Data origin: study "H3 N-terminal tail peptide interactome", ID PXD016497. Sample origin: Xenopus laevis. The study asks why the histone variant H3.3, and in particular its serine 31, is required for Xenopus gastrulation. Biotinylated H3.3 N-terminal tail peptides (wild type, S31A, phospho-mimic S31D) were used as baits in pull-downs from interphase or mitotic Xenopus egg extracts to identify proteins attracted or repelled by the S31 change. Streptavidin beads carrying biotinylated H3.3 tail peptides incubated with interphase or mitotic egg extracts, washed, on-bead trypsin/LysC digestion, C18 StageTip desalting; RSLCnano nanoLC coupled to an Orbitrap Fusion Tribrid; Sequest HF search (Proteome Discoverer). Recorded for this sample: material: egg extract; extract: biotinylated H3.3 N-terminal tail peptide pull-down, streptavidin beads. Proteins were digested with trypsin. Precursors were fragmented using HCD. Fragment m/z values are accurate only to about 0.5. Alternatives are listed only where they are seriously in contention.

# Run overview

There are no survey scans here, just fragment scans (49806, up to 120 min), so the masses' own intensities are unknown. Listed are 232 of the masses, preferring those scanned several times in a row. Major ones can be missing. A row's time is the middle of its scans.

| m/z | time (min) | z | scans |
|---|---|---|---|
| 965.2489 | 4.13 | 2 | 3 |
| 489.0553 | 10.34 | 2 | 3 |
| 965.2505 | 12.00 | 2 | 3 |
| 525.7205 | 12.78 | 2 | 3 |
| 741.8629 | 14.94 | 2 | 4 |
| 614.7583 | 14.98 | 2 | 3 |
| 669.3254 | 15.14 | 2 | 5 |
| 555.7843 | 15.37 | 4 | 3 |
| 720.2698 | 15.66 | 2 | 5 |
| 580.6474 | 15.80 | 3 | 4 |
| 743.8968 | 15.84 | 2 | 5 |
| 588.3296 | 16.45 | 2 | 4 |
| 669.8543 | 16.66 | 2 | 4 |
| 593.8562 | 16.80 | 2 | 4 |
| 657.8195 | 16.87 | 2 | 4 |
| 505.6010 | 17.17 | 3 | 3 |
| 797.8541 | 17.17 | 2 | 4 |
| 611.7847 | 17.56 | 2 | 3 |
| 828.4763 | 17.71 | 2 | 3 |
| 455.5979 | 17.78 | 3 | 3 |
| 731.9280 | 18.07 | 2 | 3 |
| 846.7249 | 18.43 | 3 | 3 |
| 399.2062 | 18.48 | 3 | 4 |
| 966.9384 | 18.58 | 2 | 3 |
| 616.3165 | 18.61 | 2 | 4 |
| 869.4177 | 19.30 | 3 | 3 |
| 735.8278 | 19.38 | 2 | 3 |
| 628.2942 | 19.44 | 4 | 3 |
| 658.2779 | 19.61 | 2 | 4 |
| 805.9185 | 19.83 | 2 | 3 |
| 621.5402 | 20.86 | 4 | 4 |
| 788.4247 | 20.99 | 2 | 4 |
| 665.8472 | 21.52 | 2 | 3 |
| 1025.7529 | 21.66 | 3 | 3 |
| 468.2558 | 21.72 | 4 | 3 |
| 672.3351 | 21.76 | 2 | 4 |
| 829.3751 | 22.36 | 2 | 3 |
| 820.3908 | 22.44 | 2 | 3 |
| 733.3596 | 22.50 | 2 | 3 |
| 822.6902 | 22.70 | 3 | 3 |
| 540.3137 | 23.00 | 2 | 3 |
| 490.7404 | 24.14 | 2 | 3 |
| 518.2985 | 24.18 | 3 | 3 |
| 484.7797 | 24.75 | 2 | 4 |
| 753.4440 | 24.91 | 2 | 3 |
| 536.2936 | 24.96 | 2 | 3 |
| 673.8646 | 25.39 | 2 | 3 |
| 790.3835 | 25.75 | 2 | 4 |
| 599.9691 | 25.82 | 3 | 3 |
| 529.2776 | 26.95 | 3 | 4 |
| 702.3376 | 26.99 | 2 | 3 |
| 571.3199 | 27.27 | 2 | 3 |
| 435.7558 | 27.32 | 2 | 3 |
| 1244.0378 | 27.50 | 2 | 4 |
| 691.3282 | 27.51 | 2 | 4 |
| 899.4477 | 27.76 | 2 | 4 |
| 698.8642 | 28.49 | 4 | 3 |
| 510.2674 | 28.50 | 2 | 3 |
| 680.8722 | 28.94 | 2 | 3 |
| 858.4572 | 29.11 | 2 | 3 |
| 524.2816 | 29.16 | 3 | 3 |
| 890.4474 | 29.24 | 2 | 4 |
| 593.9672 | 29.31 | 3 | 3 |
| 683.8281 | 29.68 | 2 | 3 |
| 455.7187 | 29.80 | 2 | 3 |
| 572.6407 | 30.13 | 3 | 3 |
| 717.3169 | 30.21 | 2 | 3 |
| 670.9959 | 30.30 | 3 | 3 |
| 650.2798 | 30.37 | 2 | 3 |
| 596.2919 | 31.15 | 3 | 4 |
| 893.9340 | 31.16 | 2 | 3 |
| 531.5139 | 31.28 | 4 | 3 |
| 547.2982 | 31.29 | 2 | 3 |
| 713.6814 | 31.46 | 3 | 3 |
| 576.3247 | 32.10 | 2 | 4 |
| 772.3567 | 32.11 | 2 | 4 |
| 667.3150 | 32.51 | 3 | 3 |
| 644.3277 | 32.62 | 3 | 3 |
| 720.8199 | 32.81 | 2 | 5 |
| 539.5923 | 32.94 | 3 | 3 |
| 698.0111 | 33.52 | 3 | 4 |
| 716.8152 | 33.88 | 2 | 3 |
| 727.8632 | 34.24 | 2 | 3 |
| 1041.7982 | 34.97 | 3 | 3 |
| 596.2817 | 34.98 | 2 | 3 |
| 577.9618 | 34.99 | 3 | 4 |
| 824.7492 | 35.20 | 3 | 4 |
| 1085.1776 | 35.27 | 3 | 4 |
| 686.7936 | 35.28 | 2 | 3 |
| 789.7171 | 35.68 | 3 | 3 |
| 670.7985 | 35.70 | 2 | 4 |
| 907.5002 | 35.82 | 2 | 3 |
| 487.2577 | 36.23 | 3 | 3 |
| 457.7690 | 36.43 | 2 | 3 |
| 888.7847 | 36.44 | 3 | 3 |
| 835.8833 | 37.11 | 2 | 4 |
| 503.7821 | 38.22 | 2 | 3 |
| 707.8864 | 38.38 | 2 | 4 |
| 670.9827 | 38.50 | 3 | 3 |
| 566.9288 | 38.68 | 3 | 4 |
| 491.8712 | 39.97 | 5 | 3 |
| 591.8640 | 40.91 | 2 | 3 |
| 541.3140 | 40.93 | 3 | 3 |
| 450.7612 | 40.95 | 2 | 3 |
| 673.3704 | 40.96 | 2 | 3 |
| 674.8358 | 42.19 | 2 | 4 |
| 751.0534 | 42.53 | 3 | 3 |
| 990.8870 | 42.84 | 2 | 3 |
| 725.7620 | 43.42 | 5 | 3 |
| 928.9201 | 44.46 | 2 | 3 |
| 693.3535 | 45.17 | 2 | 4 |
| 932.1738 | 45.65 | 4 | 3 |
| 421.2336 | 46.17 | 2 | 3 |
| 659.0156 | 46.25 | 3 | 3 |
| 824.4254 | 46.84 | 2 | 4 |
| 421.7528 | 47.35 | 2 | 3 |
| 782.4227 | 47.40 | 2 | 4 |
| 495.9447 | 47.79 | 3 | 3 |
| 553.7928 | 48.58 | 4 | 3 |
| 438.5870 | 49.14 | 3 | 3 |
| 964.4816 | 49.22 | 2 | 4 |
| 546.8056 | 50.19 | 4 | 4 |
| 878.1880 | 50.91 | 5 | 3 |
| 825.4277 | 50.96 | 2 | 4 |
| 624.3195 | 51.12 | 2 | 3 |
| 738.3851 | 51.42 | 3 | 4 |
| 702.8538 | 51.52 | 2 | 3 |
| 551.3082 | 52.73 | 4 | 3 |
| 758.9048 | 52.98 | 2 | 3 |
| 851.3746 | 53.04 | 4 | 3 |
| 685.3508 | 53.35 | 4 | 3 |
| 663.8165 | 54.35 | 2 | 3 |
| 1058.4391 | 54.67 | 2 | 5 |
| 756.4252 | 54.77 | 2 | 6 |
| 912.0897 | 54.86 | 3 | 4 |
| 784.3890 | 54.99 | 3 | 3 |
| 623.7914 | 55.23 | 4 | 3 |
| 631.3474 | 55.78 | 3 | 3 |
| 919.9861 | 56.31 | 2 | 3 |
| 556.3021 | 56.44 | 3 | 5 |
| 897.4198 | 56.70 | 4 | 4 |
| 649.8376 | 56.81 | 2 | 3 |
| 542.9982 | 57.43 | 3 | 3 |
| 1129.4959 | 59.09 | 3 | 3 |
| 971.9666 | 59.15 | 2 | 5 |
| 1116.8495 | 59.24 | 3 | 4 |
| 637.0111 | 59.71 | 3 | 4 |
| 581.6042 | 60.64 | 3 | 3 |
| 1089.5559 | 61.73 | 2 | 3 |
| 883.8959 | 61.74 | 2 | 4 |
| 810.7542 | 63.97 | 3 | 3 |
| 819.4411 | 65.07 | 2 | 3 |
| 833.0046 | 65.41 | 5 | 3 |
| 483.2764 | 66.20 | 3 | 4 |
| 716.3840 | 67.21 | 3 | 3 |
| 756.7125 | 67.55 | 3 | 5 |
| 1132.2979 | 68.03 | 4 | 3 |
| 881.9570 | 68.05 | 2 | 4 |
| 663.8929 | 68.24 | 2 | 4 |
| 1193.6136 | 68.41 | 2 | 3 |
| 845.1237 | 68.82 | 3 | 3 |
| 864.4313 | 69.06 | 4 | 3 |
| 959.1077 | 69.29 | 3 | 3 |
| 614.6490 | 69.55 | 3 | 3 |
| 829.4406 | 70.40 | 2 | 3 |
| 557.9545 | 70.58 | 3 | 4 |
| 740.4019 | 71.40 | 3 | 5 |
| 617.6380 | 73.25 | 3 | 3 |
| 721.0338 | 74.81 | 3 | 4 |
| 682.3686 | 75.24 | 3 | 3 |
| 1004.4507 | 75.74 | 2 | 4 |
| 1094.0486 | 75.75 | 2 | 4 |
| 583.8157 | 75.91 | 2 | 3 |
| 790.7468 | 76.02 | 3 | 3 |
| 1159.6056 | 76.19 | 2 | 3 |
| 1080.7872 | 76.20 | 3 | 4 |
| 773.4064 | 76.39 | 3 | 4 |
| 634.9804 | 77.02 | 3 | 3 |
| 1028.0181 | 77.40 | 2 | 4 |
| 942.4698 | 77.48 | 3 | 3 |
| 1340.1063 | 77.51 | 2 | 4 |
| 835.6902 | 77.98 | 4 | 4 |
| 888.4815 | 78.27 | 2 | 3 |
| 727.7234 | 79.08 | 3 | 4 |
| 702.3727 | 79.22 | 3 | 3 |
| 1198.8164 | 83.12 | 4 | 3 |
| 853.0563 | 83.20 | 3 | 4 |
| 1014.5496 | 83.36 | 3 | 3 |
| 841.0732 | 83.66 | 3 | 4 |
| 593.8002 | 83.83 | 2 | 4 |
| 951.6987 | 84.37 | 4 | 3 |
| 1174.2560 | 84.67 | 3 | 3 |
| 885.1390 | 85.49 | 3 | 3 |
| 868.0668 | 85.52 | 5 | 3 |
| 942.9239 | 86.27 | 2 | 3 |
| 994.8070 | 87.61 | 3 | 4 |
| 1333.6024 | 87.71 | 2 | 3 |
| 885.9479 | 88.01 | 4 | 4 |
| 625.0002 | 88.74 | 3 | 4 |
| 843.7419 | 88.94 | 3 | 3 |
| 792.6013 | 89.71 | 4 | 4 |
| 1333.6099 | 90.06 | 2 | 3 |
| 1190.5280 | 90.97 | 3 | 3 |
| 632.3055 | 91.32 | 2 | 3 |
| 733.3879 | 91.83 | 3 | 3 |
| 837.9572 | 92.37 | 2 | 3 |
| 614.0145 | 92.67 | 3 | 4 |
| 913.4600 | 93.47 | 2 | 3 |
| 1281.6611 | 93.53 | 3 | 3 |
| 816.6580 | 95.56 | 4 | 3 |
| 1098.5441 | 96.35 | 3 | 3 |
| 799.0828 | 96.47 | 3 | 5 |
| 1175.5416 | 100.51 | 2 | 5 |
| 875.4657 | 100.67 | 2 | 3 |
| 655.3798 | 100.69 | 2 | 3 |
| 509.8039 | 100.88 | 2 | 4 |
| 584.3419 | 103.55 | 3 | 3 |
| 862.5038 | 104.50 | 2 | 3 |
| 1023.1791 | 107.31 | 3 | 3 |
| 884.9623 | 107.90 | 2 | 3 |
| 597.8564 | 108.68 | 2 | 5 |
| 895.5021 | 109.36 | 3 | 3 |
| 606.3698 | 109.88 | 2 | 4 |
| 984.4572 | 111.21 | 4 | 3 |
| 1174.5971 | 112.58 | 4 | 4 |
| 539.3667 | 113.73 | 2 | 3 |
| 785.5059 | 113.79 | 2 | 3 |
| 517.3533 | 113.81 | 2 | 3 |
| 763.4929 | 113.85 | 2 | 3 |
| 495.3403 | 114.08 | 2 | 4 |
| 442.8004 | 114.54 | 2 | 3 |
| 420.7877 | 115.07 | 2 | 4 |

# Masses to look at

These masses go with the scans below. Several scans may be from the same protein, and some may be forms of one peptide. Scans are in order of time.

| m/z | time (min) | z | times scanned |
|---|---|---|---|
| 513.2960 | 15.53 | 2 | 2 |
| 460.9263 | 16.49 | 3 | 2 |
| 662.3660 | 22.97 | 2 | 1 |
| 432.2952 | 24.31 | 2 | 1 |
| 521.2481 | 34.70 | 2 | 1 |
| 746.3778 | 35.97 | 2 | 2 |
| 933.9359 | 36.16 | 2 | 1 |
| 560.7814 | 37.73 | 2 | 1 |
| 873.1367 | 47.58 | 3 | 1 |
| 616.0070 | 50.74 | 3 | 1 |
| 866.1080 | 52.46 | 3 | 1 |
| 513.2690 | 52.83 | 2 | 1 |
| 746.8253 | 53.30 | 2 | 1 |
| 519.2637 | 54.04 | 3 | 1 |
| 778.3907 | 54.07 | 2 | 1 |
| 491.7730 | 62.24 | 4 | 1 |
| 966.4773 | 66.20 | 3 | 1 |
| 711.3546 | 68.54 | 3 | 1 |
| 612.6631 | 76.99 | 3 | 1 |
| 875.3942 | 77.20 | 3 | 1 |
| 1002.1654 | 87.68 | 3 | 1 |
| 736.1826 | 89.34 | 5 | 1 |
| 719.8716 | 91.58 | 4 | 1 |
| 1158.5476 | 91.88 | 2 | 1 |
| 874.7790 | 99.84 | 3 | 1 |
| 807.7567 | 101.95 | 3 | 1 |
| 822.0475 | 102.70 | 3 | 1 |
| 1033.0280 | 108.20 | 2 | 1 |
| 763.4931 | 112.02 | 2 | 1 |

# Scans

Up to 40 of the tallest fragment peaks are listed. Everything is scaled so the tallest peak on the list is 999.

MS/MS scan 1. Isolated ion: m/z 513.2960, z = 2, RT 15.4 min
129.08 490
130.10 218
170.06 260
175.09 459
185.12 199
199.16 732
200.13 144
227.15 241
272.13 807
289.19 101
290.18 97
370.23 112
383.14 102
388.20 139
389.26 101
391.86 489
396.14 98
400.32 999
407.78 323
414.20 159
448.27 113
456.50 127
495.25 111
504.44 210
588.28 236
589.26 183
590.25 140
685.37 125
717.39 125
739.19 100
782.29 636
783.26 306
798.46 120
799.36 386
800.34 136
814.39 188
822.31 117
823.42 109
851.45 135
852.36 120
Peptide call: unassigned

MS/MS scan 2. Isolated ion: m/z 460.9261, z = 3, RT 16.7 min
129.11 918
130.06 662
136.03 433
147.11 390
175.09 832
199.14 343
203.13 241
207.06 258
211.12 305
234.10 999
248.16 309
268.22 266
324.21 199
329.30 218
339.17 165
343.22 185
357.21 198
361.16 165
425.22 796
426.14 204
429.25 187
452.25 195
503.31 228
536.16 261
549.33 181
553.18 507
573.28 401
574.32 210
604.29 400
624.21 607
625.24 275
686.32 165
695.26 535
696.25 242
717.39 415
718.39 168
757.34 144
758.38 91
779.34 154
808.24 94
Peptide call: AYKPLIAAQYSR
Estimated confidence: 0.99
Source protein: p47 (Q5XH49)
Fragment matches: 175.09 is y1, 425.22 is y3, 553.18 is y4, 624.21 is y5, 695.26 is y6, 808.24 is y7, 573.28 is b5, 686.32 is b6, 757.34 is b7, 604.29 is b11²⁺, 536.16 is y4-NH3, 339.17 is y6-H2O²⁺, 452.25 is y8-H2O²⁺, 207.06 is a2, 136.03 is immonium Y, 426.14 is y3 13C, 625.24 is y5 13C, 696.25 is y6 13C, 758.38 is b7 13C

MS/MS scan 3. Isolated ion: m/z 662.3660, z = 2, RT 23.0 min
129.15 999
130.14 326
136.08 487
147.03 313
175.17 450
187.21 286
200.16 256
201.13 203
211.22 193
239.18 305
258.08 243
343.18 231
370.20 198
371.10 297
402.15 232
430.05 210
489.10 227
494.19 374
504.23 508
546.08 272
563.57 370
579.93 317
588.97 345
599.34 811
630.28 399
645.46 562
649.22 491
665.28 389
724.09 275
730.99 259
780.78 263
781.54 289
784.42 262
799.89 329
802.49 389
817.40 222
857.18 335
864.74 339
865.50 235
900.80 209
Peptide call: not identified

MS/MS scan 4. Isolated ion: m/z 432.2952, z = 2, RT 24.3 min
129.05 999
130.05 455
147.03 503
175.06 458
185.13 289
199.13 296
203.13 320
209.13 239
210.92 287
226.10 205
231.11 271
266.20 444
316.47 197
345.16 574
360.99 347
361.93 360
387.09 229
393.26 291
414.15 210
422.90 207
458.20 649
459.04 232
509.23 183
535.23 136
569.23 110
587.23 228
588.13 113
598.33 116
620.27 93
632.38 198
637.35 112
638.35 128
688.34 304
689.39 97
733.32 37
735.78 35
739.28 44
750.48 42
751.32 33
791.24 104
Peptide call: KHLLKPK
Estimated confidence: 0.90
Source protein: Protein farnesyltransferase subunit beta (fntb.L, A0A8J1LI85)
Fragment matches: 147.03 is y1, 598.33 is y5, 735.78 is y6, 266.20 is b2, 620.27 is b5, 129.05 is y1-H2O, 226.10 is y2-H2O

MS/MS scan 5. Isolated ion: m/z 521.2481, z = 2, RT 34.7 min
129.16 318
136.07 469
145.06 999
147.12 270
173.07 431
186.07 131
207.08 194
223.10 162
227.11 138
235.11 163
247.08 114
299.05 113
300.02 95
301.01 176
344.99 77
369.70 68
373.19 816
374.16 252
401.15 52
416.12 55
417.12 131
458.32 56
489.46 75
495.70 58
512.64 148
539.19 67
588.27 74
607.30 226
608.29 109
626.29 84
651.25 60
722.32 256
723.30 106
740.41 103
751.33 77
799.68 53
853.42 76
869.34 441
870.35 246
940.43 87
Peptide call: TAFDSFPEK
Estimated confidence: 0.99
Source protein: Alpha-1,4 glucan phosphorylase (XELAEV_18041207mg, A0A974H5A8)
Fragment matches: 147.12 is y1, 373.19 is y3, 607.30 is y5, 722.32 is y6, 869.34 is y7, 940.43 is y8, 173.07 is b2, 129.16 is y1-H2O, 417.12 is b4-H2O, 651.25 is b6-H2O, 145.06 is a2, 374.16 is y3 13C, 608.29 is y5 13C, 723.30 is y6 13C, 870.35 is y7 13C

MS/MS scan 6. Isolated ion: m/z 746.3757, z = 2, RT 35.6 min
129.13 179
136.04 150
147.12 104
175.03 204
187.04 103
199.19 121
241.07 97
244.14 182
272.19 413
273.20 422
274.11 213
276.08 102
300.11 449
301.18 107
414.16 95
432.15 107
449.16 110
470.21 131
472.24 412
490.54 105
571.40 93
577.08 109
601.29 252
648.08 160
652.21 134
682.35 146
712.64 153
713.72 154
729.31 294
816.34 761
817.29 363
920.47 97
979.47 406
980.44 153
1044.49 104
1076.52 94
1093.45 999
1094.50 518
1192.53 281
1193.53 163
Peptide call: ADIVNYSQEPVTR
Estimated confidence: 0.99
Source protein: Ras-related protein Rab-28 (XELAEV_18005135mg, A0A974DYU8)
Fragment matches: 175.03 is y1, 276.08 is y2, 472.24 is y4, 601.29 is y5, 729.31 is y6, 816.34 is y7, 979.47 is y8, 1093.45 is y9, 1192.53 is y10, 187.04 is b2, 300.11 is b3, 1076.52 is y9-NH3, 272.19 is a3, 136.04 is immonium Y, 817.29 is y7 13C, 980.44 is y8 13C, 1094.50 is y9 13C, 1193.53 is y10 13C

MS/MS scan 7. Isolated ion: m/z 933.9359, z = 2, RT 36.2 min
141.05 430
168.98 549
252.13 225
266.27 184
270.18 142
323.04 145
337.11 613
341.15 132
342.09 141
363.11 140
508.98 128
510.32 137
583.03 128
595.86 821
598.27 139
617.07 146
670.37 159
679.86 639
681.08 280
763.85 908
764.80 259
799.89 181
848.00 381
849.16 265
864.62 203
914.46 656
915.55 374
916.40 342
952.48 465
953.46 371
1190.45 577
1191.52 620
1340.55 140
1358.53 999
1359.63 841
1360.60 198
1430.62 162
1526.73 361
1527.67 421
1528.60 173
Peptide call: ATPAPAPAPEDELDESEK
Estimated confidence: 0.90
Source protein: p47 (Q5XH49)
Fragment matches: 363.11 is y3, 1190.45 is y10, 595.86 is y10²⁺, 1358.53 is y12, 679.86 is y12²⁺, 1526.73 is y14, 763.85 is y14²⁺, 848.00 is y16²⁺, 270.18 is b3, 341.15 is b4, 508.98 is b6, 1340.55 is y12-H2O, 252.13 is b3-H2O, 323.04 is b4-H2O, 1359.63 is y12 13C, 1527.67 is y14 13C

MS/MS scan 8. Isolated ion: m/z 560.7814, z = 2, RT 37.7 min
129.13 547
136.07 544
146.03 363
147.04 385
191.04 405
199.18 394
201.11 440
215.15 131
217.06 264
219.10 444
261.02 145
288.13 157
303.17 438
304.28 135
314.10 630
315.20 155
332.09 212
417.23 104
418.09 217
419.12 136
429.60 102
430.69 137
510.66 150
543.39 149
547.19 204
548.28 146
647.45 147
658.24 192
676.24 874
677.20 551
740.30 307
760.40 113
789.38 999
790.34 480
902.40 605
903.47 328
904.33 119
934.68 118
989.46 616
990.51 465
Peptide call: MSLIEEDGVK
Estimated confidence: 0.99
Source protein: Alpha-1,4 glucan phosphorylase (XELAEV_18041207mg, A0A974H5A8)
Fragment matches: 147.04 is y1, 303.17 is y3, 418.09 is y4, 547.19 is y5, 676.24 is y6, 789.38 is y7, 902.40 is y8, 989.46 is y9, 219.10 is b2, 332.09 is b3, 129.13 is y1-H2O, 658.24 is y6-H2O, 314.10 is b3-H2O, 191.04 is a2, 417.23 is a4, 790.34 is y7 13C, 903.47 is y8 13C, 990.51 is y9 13C

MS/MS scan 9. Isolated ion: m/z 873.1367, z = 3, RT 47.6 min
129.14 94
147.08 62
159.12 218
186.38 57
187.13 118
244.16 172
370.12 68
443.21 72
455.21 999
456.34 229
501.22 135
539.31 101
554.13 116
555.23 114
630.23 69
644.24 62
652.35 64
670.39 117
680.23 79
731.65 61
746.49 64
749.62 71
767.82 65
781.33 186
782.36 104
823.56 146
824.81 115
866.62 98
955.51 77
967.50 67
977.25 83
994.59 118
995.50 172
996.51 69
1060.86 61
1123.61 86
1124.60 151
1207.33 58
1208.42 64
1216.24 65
Peptide call: SVSNLQKPTPSINQENVNLVPGGPK
Estimated confidence: 0.90
Source protein: Protein PRRC2B isoform X1 (prrc2b.S, A0A8J0TPU3)
Fragment matches: 147.08 is y1, 244.16 is y2, 455.21 is y5, 781.33 is y8, 994.59 is y10, 1123.61 is y11, 995.50 is y19²⁺, 1216.24 is y23²⁺, 187.13 is b2, 501.22 is b5, 955.51 is b9, 129.14 is y1-H2O, 1207.33 is y23-H2O²⁺, 370.12 is b4-H2O, 159.12 is a2, 456.34 is y5 13C, 782.36 is y8 13C

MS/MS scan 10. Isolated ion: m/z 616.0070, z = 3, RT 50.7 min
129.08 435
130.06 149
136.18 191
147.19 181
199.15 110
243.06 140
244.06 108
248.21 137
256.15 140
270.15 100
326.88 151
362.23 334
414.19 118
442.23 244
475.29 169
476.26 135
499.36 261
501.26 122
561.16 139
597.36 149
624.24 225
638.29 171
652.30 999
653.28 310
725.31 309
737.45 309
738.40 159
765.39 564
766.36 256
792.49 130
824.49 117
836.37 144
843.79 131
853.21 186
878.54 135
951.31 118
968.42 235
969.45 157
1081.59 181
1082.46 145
Peptide call: RTPSPLILDQSYINTK
Estimated confidence: 0.99
Source protein: Cyclin-L1 (ccnl1, Q6GN15)
Fragment matches: 147.19 is y1, 248.21 is y2, 362.23 is y3, 475.29 is y4, 638.29 is y5, 725.31 is y6, 968.42 is y8, 1081.59 is y9, 442.23 is b4, 270.15 is b5²⁺, 652.30 is b6, 326.88 is b6²⁺, 765.39 is b7, 878.54 is b8, 561.16 is b10²⁺, 414.19 is a4, 129.08 is a1 or y1-H2O, 737.45 is a7 or y13-H2O²⁺, 836.37 is y7-NH3 or y15-H2O²⁺, 653.28 is b6 13C, 766.36 is b7 13C, 969.45 is y8 13C, 1082.46 is y9 13C

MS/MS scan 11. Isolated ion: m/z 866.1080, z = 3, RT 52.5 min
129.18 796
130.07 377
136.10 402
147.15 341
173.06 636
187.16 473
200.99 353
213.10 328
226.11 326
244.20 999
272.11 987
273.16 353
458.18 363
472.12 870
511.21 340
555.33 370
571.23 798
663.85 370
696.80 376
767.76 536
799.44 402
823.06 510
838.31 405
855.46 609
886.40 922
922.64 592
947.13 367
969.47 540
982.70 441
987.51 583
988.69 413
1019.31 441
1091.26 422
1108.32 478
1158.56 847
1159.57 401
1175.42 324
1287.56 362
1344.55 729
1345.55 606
Peptide call: SLKEPPLADSTLGEGNTSEVVAEPR
Estimated confidence: 0.99
Source protein: Splicing factor, arginine/serine-rich 19 isoform X1 (scaf1.L, A0A1L8FND4)
Fragment matches: 272.11 is y2, 472.12 is y4, 571.23 is y5, 799.44 is y7, 886.40 is y8, 987.51 is y9, 1158.56 is y11, 1287.56 is y12, 1344.55 is y13, 200.99 is b2, 458.18 is b4, 555.33 is b5, 173.06 is a2, 988.69 is y9 13C, 1159.57 is y11 13C, 1345.55 is y13 13C

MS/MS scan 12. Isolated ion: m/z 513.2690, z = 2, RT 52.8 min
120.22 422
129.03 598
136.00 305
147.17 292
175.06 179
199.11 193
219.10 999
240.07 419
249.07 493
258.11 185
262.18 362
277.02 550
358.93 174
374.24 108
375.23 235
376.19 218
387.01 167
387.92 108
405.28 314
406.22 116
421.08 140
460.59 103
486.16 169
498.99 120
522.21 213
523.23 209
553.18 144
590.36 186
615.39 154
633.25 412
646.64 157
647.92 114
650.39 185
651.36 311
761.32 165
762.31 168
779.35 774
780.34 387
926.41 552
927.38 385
Peptide call: VFEQFLDK
Estimated confidence: 0.99
Source protein: DNA primase (prim1.S, Q800A4)
Fragment matches: 147.17 is y1, 262.18 is y2, 375.23 is y3, 522.21 is y4, 650.39 is y5, 779.35 is y6, 926.41 is y7, 376.19 is b3, 651.36 is b5, 129.03 is y1-H2O, 761.32 is y6-H2O, 762.31 is y6-NH3, 486.16 is b4-H2O, 219.10 is a2, 120.22 is immonium F, 780.34 is y6 13C, 927.38 is y7 13C

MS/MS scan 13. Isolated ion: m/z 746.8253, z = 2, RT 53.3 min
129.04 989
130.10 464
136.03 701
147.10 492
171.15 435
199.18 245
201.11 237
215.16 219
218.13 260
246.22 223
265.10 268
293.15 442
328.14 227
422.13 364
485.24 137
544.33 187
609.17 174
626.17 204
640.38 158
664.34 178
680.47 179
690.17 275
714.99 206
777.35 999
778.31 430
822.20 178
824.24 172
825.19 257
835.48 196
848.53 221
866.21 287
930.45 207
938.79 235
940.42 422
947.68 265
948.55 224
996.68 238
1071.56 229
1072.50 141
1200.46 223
Peptide call: YEEMYPAFTDAR
Estimated confidence: 0.99
Source protein: NSF attachment protein alpha L homeolog isoform X1 (napa.L, A0A8J0TI90)
Fragment matches: 246.22 is y2, 609.17 is y5, 680.47 is y6, 777.35 is y7, 940.42 is y8, 1071.56 is y9, 1200.46 is y10, 293.15 is b2, 422.13 is b3, 866.21 is b7-H2O, 265.10 is a2, 778.31 is y7 13C, 1072.50 is y9 13C

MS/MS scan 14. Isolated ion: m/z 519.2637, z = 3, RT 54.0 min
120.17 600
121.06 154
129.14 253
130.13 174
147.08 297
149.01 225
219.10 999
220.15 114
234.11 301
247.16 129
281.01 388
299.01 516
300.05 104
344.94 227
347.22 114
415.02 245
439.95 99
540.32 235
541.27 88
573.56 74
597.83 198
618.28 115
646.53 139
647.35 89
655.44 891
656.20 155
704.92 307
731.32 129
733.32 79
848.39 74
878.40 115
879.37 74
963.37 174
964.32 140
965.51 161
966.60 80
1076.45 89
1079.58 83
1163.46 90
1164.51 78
Peptide call: FVDDNSFIRDISK
Estimated confidence: 0.99
Source protein: Alpha-1,4 glucan phosphorylase (XELAEV_18041207mg, A0A974H5A8)
Fragment matches: 147.08 is y1, 234.11 is y2, 347.22 is y3, 618.28 is y5, 731.32 is y6, 878.40 is y7, 439.95 is y7²⁺, 965.51 is y8, 1079.58 is y9, 540.32 is y9²⁺, 597.83 is y10²⁺, 655.44 is y11²⁺, 704.92 is y12²⁺, 247.16 is b2, 129.14 is y1-H2O, 646.53 is y11-H2O²⁺, 1076.45 is b9-H2O, 219.10 is a2, 120.17 is immonium F, 879.37 is y7 13C, 966.60 is y8 13C

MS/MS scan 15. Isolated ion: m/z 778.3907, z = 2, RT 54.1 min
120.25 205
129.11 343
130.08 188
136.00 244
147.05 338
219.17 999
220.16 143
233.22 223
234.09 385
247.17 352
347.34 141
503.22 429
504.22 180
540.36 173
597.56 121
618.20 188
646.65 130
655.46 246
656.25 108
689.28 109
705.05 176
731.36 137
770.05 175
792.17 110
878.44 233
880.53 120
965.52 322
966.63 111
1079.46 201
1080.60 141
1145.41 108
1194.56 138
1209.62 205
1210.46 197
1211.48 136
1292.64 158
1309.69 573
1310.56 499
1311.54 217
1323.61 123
Same neutral mass as scan 14, at another charge and at about the same time. Recurring here: scan 14's y5, y6, y7, y8, y9, y9²⁺, y11²⁺ and y12²⁺.
Peptide call: FVDDNSFIRDISK
Estimated confidence: 0.99
Source protein: Alpha-1,4 glucan phosphorylase (XELAEV_18041207mg, A0A974H5A8)
Fragment matches: 147.05 is y1, 234.09 is y2, 347.34 is y3, 618.20 is y5, 731.36 is y6, 878.44 is y7, 965.52 is y8, 1079.46 is y9, 540.36 is y9²⁺, 1194.56 is y10, 1309.69 is y11, 655.46 is y11²⁺, 705.05 is y12²⁺, 247.17 is b2, 1209.62 is b10, 129.11 is y1-H2O, 1292.64 is y11-NH3, 219.17 is a2, 966.63 is y8 13C, 1080.60 is y9 13C, 1210.46 is b10 13C, 1310.56 is y11 13C

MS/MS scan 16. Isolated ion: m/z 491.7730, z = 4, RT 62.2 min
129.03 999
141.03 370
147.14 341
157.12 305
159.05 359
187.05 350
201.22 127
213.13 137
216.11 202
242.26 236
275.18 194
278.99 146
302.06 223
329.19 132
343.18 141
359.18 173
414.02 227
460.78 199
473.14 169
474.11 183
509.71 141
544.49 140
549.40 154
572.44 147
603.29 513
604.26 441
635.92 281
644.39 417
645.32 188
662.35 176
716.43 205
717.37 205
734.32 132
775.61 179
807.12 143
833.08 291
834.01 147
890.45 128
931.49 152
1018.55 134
Peptide call: IGEDYVKDLSQLSQLKK
Estimated confidence: 0.99
Source protein: Alpha-1,4 glucan phosphorylase (XELAEV_18041207mg, A0A974H5A8)
Fragment matches: 147.14 is y1, 275.18 is y2, 603.29 is y5, 716.43 is y6, 931.49 is y8, 644.39 is y11²⁺, 775.61 is y13²⁺, 833.08 is y14²⁺, 460.78 is b8²⁺, 129.03 is y1-H2O

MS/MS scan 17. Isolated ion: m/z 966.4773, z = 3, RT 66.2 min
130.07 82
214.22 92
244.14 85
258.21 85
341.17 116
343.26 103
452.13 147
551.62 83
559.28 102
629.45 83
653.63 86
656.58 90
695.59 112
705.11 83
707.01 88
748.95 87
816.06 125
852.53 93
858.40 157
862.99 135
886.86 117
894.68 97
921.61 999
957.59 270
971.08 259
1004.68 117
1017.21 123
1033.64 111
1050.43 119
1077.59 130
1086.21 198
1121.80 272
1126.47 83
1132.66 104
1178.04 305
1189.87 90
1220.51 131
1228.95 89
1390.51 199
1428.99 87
Peptide call: VPMNTLAMVVPPQEPDKAPEQYASER
Estimated confidence: 0.90
Source protein: a variant or close relative of Ankyrin repeat and KH domain-containing protein 1 isoform X1 (LOC108710905, A0A1L8GXE6)
Fragment matches: 1050.43 is y9, 1390.51 is y12, 921.61 is y16²⁺, 971.08 is y17²⁺, 1086.21 is y19²⁺, 1121.80 is y20²⁺, 1178.04 is y21²⁺, 1228.95 is y22²⁺, 858.40 is b8, 957.59 is b9

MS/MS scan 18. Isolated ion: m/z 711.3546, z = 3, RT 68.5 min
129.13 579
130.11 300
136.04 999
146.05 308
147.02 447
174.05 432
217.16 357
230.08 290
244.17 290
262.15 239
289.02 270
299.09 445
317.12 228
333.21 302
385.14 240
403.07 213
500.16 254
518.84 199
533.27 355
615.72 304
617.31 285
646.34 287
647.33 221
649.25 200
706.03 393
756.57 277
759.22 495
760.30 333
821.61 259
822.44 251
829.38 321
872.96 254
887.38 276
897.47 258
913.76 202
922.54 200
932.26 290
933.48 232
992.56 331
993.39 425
Peptide call: [+42.0106]-MDNSGKEKEALQLLAEADK
Estimated confidence: 0.99
Source protein: NSF attachment protein alpha L homeolog isoform X1 (napa.L, A0A8J0TI90)
Fragment matches: 147.02 is y1, 262.15 is y2, 333.21 is y3, 533.27 is y5, 646.34 is y6, 759.22 is y7, 887.38 is y8, 922.54 is y17²⁺, 174.05 is b1, 289.02 is b2, 403.07 is b3, 932.26 is b8, 993.39 is b18²⁺, 129.13 is y1-H2O, 244.17 is y2-H2O, 385.14 is b3-H2O, 146.05 is a1

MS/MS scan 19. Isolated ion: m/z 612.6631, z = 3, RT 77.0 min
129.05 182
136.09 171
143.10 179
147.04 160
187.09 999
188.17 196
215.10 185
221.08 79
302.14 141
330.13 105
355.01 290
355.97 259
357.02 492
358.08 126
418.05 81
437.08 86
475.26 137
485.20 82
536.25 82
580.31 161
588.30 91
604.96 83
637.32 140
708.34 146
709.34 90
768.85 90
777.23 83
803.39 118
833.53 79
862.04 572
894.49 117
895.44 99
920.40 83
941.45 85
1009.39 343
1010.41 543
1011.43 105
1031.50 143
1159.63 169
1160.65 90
Compared with scan 16, this peptide measures about 128.10 Da lighter. The peaks in common include scan 16's y1. Moved by the same mass, divided by the ion's charge: that scan's y5 to 475.26 (y4 here), y6 to 588.30 (y5 here), y8 to 803.39 (y7 here), y11²⁺ to 580.31 (y10²⁺ here), y14²⁺ to 768.85 (y13²⁺ here).
Peptide call: IGEDYVKDLSQLSQLK
Estimated confidence: 0.99
Source protein: Alpha-1,4 glucan phosphorylase (XELAEV_18041207mg, A0A974H5A8)
Fragment matches: 147.04 is y1, 475.26 is y4, 588.30 is y5, 803.39 is y7, 1031.50 is y9, 1159.63 is y10, 580.31 is y10²⁺, 768.85 is y13²⁺, 833.53 is y14²⁺, 862.04 is y15²⁺, 920.40 is b8, 129.05 is y1-H2O, 143.10 is a2, 136.09 is immonium Y, 1160.65 is y10 13C

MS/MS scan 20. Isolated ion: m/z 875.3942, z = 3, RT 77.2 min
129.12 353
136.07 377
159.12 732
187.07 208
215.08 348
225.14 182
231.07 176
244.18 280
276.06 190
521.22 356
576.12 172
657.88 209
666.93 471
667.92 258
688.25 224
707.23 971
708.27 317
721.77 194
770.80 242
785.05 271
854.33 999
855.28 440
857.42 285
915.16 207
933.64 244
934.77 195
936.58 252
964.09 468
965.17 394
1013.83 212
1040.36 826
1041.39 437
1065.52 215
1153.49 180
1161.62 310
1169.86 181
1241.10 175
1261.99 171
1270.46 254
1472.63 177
Peptide call: ELSSFKEYGDEGEIWFGEGSMAR
Estimated confidence: 0.90
Source protein: EEF1A lysine methyltransferase 2 (eef1akmt2.S, A0A1L8FEB3)
Fragment matches: 521.22 is y5, 707.23 is y7, 854.33 is y8, 1040.36 is y9, 1153.49 is y10, 225.14 is b2-H2O, 215.08 is a2, 136.07 is immonium Y, 159.12 is immonium W, 708.27 is y7 13C, 855.28 is y8 13C

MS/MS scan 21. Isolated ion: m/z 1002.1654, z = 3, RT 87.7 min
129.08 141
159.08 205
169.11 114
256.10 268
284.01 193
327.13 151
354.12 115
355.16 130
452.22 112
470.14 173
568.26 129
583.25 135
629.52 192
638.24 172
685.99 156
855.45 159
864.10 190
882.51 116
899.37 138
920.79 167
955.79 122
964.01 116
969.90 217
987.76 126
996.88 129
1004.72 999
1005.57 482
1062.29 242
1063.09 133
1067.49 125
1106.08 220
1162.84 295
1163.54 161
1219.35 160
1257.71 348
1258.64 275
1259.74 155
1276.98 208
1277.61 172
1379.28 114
Peptide call: S[+79.9663]VSVDLNSDPALQIDIPDALSERDKVK
Estimated confidence: 0.60
Could also be: SVS[+79.9663]VDLNSDPALQIDIPDALSERDKVK, probability 0.35
The fragments leave the site open.
Source protein: Sorting nexin (snx5.S, A0A1L8G1U3)
Fragment matches for the first candidate: 1257.71 is y11, 629.52 is y11²⁺, 685.99 is y12²⁺, 864.10 is y15²⁺, 1004.72 is y18²⁺, 1062.29 is y19²⁺, 1106.08 is y20²⁺, 1162.84 is y21²⁺, 1219.35 is y22²⁺, 1276.98 is y23²⁺, 354.12 is b3, 568.26 is b5, 882.51 is b8, 129.08 is y1-H2O, 169.11 is b2-H3PO4, 256.10 is b3-H3PO4, 355.16 is b4-H3PO4, 470.14 is b5-H3PO4, 899.37 is b9-H3PO4, 583.25 is b6-H3PO4 or b11²⁺, 920.79 is y16²⁺ or b25³⁺, 1067.49 is b11-H3PO4 or b21-H3PO4²⁺, 969.90 is prec-H3PO4³⁺

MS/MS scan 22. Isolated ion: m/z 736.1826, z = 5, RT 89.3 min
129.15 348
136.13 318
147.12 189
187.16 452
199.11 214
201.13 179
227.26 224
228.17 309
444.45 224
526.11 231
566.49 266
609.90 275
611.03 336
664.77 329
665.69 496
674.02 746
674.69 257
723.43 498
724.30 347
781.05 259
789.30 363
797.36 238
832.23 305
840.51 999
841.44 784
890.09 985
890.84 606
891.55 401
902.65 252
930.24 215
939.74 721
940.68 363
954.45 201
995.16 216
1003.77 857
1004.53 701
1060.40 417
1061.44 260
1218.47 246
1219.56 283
Peptide call: KGNTPLWLAANGGHFDVVQLLVQSGADVDAADNRK
Estimated confidence: 0.90
Source protein: Ankyrin repeat and KH domain-containing protein 1 isoform X1 (LOC108710905, A0A1L8GXE6)
Fragment matches: 147.12 is y1, 674.02 is y6, 789.30 is y7, 444.45 is y8²⁺, 566.49 is y11²⁺, 1218.47 is y12, 609.90 is y12²⁺, 723.43 is y14²⁺, 201.13 is b4²⁺, 611.03 is b6, 797.36 is b7, 840.51 is b16²⁺, 890.09 is b17²⁺, 939.74 is b18²⁺, 1003.77 is b19²⁺, 930.24 is b18-H2O²⁺ or b27³⁺, 1060.40 is b20²⁺ or y30³⁺

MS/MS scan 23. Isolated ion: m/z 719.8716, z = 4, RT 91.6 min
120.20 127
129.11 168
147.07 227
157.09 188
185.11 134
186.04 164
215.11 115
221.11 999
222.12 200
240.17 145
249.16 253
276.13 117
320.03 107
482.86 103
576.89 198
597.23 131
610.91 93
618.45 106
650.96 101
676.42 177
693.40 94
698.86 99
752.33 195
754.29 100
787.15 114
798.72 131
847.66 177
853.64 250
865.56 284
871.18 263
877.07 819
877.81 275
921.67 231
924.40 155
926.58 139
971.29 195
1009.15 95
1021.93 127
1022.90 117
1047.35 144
Peptide call: TFAYTNHTVLPEALERWPVDLFEK
Estimated confidence: 0.99
Source protein: Alpha-1,4 glucan phosphorylase (XELAEV_18041207mg, A0A974H5A8)
Fragment matches: 147.07 is y1, 276.13 is y2, 847.66 is y7, 752.33 is y12²⁺, 921.67 is y15²⁺, 971.29 is y16²⁺, 1021.93 is y17²⁺, 877.07 is y22³⁺, 249.16 is b2, 320.03 is b3, 129.11 is y1-H2O, 221.11 is a2, 120.20 is immonium F

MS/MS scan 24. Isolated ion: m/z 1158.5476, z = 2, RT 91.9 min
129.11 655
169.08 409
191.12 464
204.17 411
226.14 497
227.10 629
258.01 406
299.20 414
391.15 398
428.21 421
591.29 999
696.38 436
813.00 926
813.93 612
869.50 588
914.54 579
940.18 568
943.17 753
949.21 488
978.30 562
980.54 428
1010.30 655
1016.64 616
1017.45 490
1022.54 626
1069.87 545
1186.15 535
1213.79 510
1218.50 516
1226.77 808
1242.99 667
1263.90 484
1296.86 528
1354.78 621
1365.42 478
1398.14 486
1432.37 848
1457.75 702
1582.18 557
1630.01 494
Peptide call: none found

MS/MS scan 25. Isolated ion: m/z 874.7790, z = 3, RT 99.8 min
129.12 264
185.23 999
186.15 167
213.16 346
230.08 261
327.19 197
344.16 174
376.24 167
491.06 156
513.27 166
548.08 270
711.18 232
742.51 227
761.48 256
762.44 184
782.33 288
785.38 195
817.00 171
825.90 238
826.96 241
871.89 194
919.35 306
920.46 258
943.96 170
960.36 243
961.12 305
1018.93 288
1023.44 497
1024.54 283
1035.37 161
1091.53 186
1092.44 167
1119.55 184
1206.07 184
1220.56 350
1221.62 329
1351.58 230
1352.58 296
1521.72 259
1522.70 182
Peptide call: VINDNFGIVEGLMTTVHAYTATQK
Estimated confidence: 0.99
Source protein: Glyceraldehyde-3-phosphate dehydrogenase (gapdh.L, Q8AY70)
Fragment matches: 376.24 is y3, 548.08 is y5, 711.18 is y6, 782.33 is y7, 919.35 is y8, 1119.55 is y10, 1220.56 is y11, 1351.58 is y12, 1521.72 is y14, 761.48 is y14²⁺, 825.90 is y15²⁺, 960.36 is y18²⁺, 1091.53 is y20²⁺, 1206.07 is y22²⁺, 213.16 is b2, 327.19 is b3, 129.12 is y1-H2O, 817.00 is y15-H2O²⁺, 185.23 is a2, 1221.62 is y11 13C, 1522.70 is y14 13C

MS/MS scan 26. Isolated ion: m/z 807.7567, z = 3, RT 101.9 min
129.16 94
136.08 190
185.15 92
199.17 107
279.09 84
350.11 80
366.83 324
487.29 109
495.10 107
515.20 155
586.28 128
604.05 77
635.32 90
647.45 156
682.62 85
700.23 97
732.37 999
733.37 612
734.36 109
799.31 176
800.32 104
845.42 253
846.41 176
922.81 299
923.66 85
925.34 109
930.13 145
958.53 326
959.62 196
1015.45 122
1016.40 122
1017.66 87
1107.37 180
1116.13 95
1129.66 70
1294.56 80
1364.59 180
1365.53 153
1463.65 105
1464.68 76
Peptide call: DLKDLDVSEYDAVIIPGGFGVAK
Estimated confidence: 0.90
Source protein: DJ-1/PfpI domain-containing protein (XELAEV_18038698mg, A0A974C6H4)
Fragment matches: 635.32 is y7, 732.37 is y8, 366.83 is y8²⁺, 845.42 is y9, 958.53 is y10, 700.23 is b6, 799.31 is b7, 1015.45 is b9, 647.45 is b11²⁺, 1364.59 is b12, 682.62 is b12²⁺, 1463.65 is b13, 922.81 is b17²⁺, 129.16 is y1-H2O, 136.08 is immonium Y, 733.37 is y8 13C, 800.32 is b7 13C, 846.41 is y9 13C, 959.62 is y10 13C, 1365.53 is b12 13C, 1464.68 is b13 13C

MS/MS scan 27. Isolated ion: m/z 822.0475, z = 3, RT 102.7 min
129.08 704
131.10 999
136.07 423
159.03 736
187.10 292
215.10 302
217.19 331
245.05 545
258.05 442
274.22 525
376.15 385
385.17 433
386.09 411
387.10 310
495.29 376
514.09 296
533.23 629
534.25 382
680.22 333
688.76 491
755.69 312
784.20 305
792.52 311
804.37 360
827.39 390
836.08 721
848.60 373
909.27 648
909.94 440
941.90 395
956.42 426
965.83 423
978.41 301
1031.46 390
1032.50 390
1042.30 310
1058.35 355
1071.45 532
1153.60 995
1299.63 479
Peptide call: SADEMLFSGVKEVDEFFEQEK
Estimated confidence: 0.99
Source protein: a variant or close relative of Sorting nexin (snx5.S, A0A1L8G1U3)
Fragment matches: 533.23 is y4, 680.22 is y5, 827.39 is y6, 956.42 is y7, 1071.45 is y8, 1299.63 is y10, 792.52 is y13²⁺, 836.08 is y14²⁺, 909.27 is y15²⁺, 965.83 is y16²⁺, 1153.60 is y19²⁺, 159.03 is b2, 274.22 is b3, 129.08 is y1-H2O, 385.17 is b4-H2O, 131.10 is a2, 1031.46 is y17²⁺ or b18²⁺

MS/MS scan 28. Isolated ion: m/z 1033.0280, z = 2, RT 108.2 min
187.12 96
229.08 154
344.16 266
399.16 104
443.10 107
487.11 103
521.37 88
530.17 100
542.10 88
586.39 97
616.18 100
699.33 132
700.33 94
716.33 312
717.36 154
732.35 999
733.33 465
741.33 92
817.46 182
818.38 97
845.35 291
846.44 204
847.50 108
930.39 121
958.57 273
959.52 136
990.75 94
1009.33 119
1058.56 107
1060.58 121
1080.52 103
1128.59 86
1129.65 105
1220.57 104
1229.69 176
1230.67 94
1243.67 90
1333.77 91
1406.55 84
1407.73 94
Against scan 26, the neutral mass is about 356.21 Da lighter. Recurring here: scan 26's y8, y9 and y10. Shifted by that mass: scan 26's b6 to 344.16 (b3 here), b7 to 443.10 (b4 here).
Peptide call: DLDVSEYDAVIIPGGFGVAK
Estimated confidence: 0.99
Source protein: DJ-1/PfpI domain-containing protein (XELAEV_18038698mg, A0A974C6H4)
Fragment matches: 521.37 is y5, 732.35 is y8, 845.35 is y9, 958.57 is y10, 1128.59 is y12, 1243.67 is y13, 229.08 is b2, 344.16 is b3, 443.10 is b4, 530.17 is b5, 1220.57 is b11, 733.33 is y8 13C, 846.44 is y9 13C, 959.52 is y10 13C

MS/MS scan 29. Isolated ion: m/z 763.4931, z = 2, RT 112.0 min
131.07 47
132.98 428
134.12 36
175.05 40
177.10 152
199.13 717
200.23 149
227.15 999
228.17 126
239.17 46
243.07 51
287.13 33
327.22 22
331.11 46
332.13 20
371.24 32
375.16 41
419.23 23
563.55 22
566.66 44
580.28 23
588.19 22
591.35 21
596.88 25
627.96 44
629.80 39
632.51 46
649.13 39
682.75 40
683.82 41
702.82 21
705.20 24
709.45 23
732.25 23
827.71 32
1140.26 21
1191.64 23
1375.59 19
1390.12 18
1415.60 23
Peptide call: no confident match

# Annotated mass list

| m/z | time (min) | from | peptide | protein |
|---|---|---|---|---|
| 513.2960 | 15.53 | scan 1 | unlabelled | - |
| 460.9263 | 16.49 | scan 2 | AYKPLIAAQYSR | p47 (Q5XH49) |
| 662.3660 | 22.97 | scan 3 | unlabelled | - |
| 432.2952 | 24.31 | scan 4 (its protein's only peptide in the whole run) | KHLLKPK | fntb.L (rests on one peptide) |
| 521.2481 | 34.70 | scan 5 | TAFDSFPEK | Alpha-1,4 glucan phosphorylase (A0A974H5A8) |
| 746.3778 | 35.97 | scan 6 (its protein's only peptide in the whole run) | ADIVNYSQEPVTR | Ras-related protein Rab-28 (A0A974DYU8) (rests on one peptide) |
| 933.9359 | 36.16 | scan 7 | ATPAPAPAPEDELDESEK | p47 (Q5XH49) |
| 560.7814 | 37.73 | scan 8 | MSLIEEDGVK | Alpha-1,4 glucan phosphorylase (A0A974H5A8) |
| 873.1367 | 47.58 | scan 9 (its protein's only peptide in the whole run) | SVSNLQKPTPSINQENVNLVPGGPK | prrc2b.S (rests on one peptide) |
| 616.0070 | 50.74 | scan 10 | RTPSPLILDQSYINTK | ccnl1 |
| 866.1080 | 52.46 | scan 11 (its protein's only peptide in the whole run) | SLKEPPLADSTLGEGNTSEVVAEPR | scaf1.L (rests on one peptide) |
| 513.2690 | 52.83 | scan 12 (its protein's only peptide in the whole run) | VFEQFLDK | prim1.S (rests on one peptide) |
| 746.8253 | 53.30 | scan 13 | YEEMYPAFTDAR | napa.L |
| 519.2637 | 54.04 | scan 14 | FVDDNSFIRDISK | Alpha-1,4 glucan phosphorylase (A0A974H5A8) |
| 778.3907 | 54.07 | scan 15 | FVDDNSFIRDISK | Alpha-1,4 glucan phosphorylase (A0A974H5A8) |
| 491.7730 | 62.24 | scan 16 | IGEDYVKDLSQLSQLKK | Alpha-1,4 glucan phosphorylase (A0A974H5A8) |
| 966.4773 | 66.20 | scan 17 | VPMNTLAMVVPPQEPDKAPEQYASER | a variant or close relative of Ankyrin repeat and KH domain-containing protein 1 isoform X1 (A0A1L8GXE6) |
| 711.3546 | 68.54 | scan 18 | [+42.0106]-MDNSGKEKEALQLLAEADK | napa.L |
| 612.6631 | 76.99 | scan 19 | IGEDYVKDLSQLSQLK | Alpha-1,4 glucan phosphorylase (A0A974H5A8) |
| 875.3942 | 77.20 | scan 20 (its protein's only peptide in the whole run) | ELSSFKEYGDEGEIWFGEGSMAR | eef1akmt2.S (rests on one peptide) |
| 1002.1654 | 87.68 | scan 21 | S[+79.9663]VSVDLNSDPALQIDIPDALSERDKVK (site uncertain) | snx5.S |
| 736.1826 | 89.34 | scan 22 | KGNTPLWLAANGGHFDVVQLLVQSGADVDAADNRK | Ankyrin repeat and KH domain-containing protein 1 isoform X1 (A0A1L8GXE6) |
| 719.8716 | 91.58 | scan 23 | TFAYTNHTVLPEALERWPVDLFEK | Alpha-1,4 glucan phosphorylase (A0A974H5A8) |
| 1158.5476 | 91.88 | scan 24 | unlabelled | - |
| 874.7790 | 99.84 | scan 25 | VINDNFGIVEGLMTTVHAYTATQK | gapdh.L |
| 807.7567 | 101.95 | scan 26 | DLKDLDVSEYDAVIIPGGFGVAK | DJ-1/PfpI domain-containing protein (A0A974C6H4) |
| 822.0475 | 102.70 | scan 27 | SADEMLFSGVKEVDEFFEQEK | a variant or close relative of snx5.S |
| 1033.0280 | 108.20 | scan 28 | DLDVSEYDAVIIPGGFGVAK | DJ-1/PfpI domain-containing protein (A0A974C6H4) |
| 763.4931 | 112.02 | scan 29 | unlabelled | - |

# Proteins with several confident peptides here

- Scans 2 and 7: 2 peptides of p47 (Q5XH49). These scans cover residues 25-36 and 261-278 of its 447 residues.
- Scans 5, 8, 14, 15, 16, 19 and 23: 6 peptides of Alpha-1,4 glucan phosphorylase (XELAEV_18041207mg, A0A974H5A8). These scans cover residues 325-333, 372-395, 429-438 and 508-537 of its 855 residues.
- Scans 13 and 18: 2 peptides of NSF attachment protein alpha L homeolog isoform X1 (napa.L, A0A8J0TI90). These scans cover residues 41-59 and 268-279 of its 335 residues.
- Scans 17 and 22: 2 peptides of Ankyrin repeat and KH domain-containing protein 1 isoform X1 (LOC108710905, A0A1L8GXE6) or of its close relatives.
- Scans 21 and 27: 2 peptides of Sorting nexin (snx5.S, A0A1L8G1U3) or of its close relatives.
- Scans 26 and 28: 2 peptides of DJ-1/PfpI domain-containing protein (XELAEV_18038698mg, A0A974C6H4). These scans cover residues 78-100 of its 225 residues.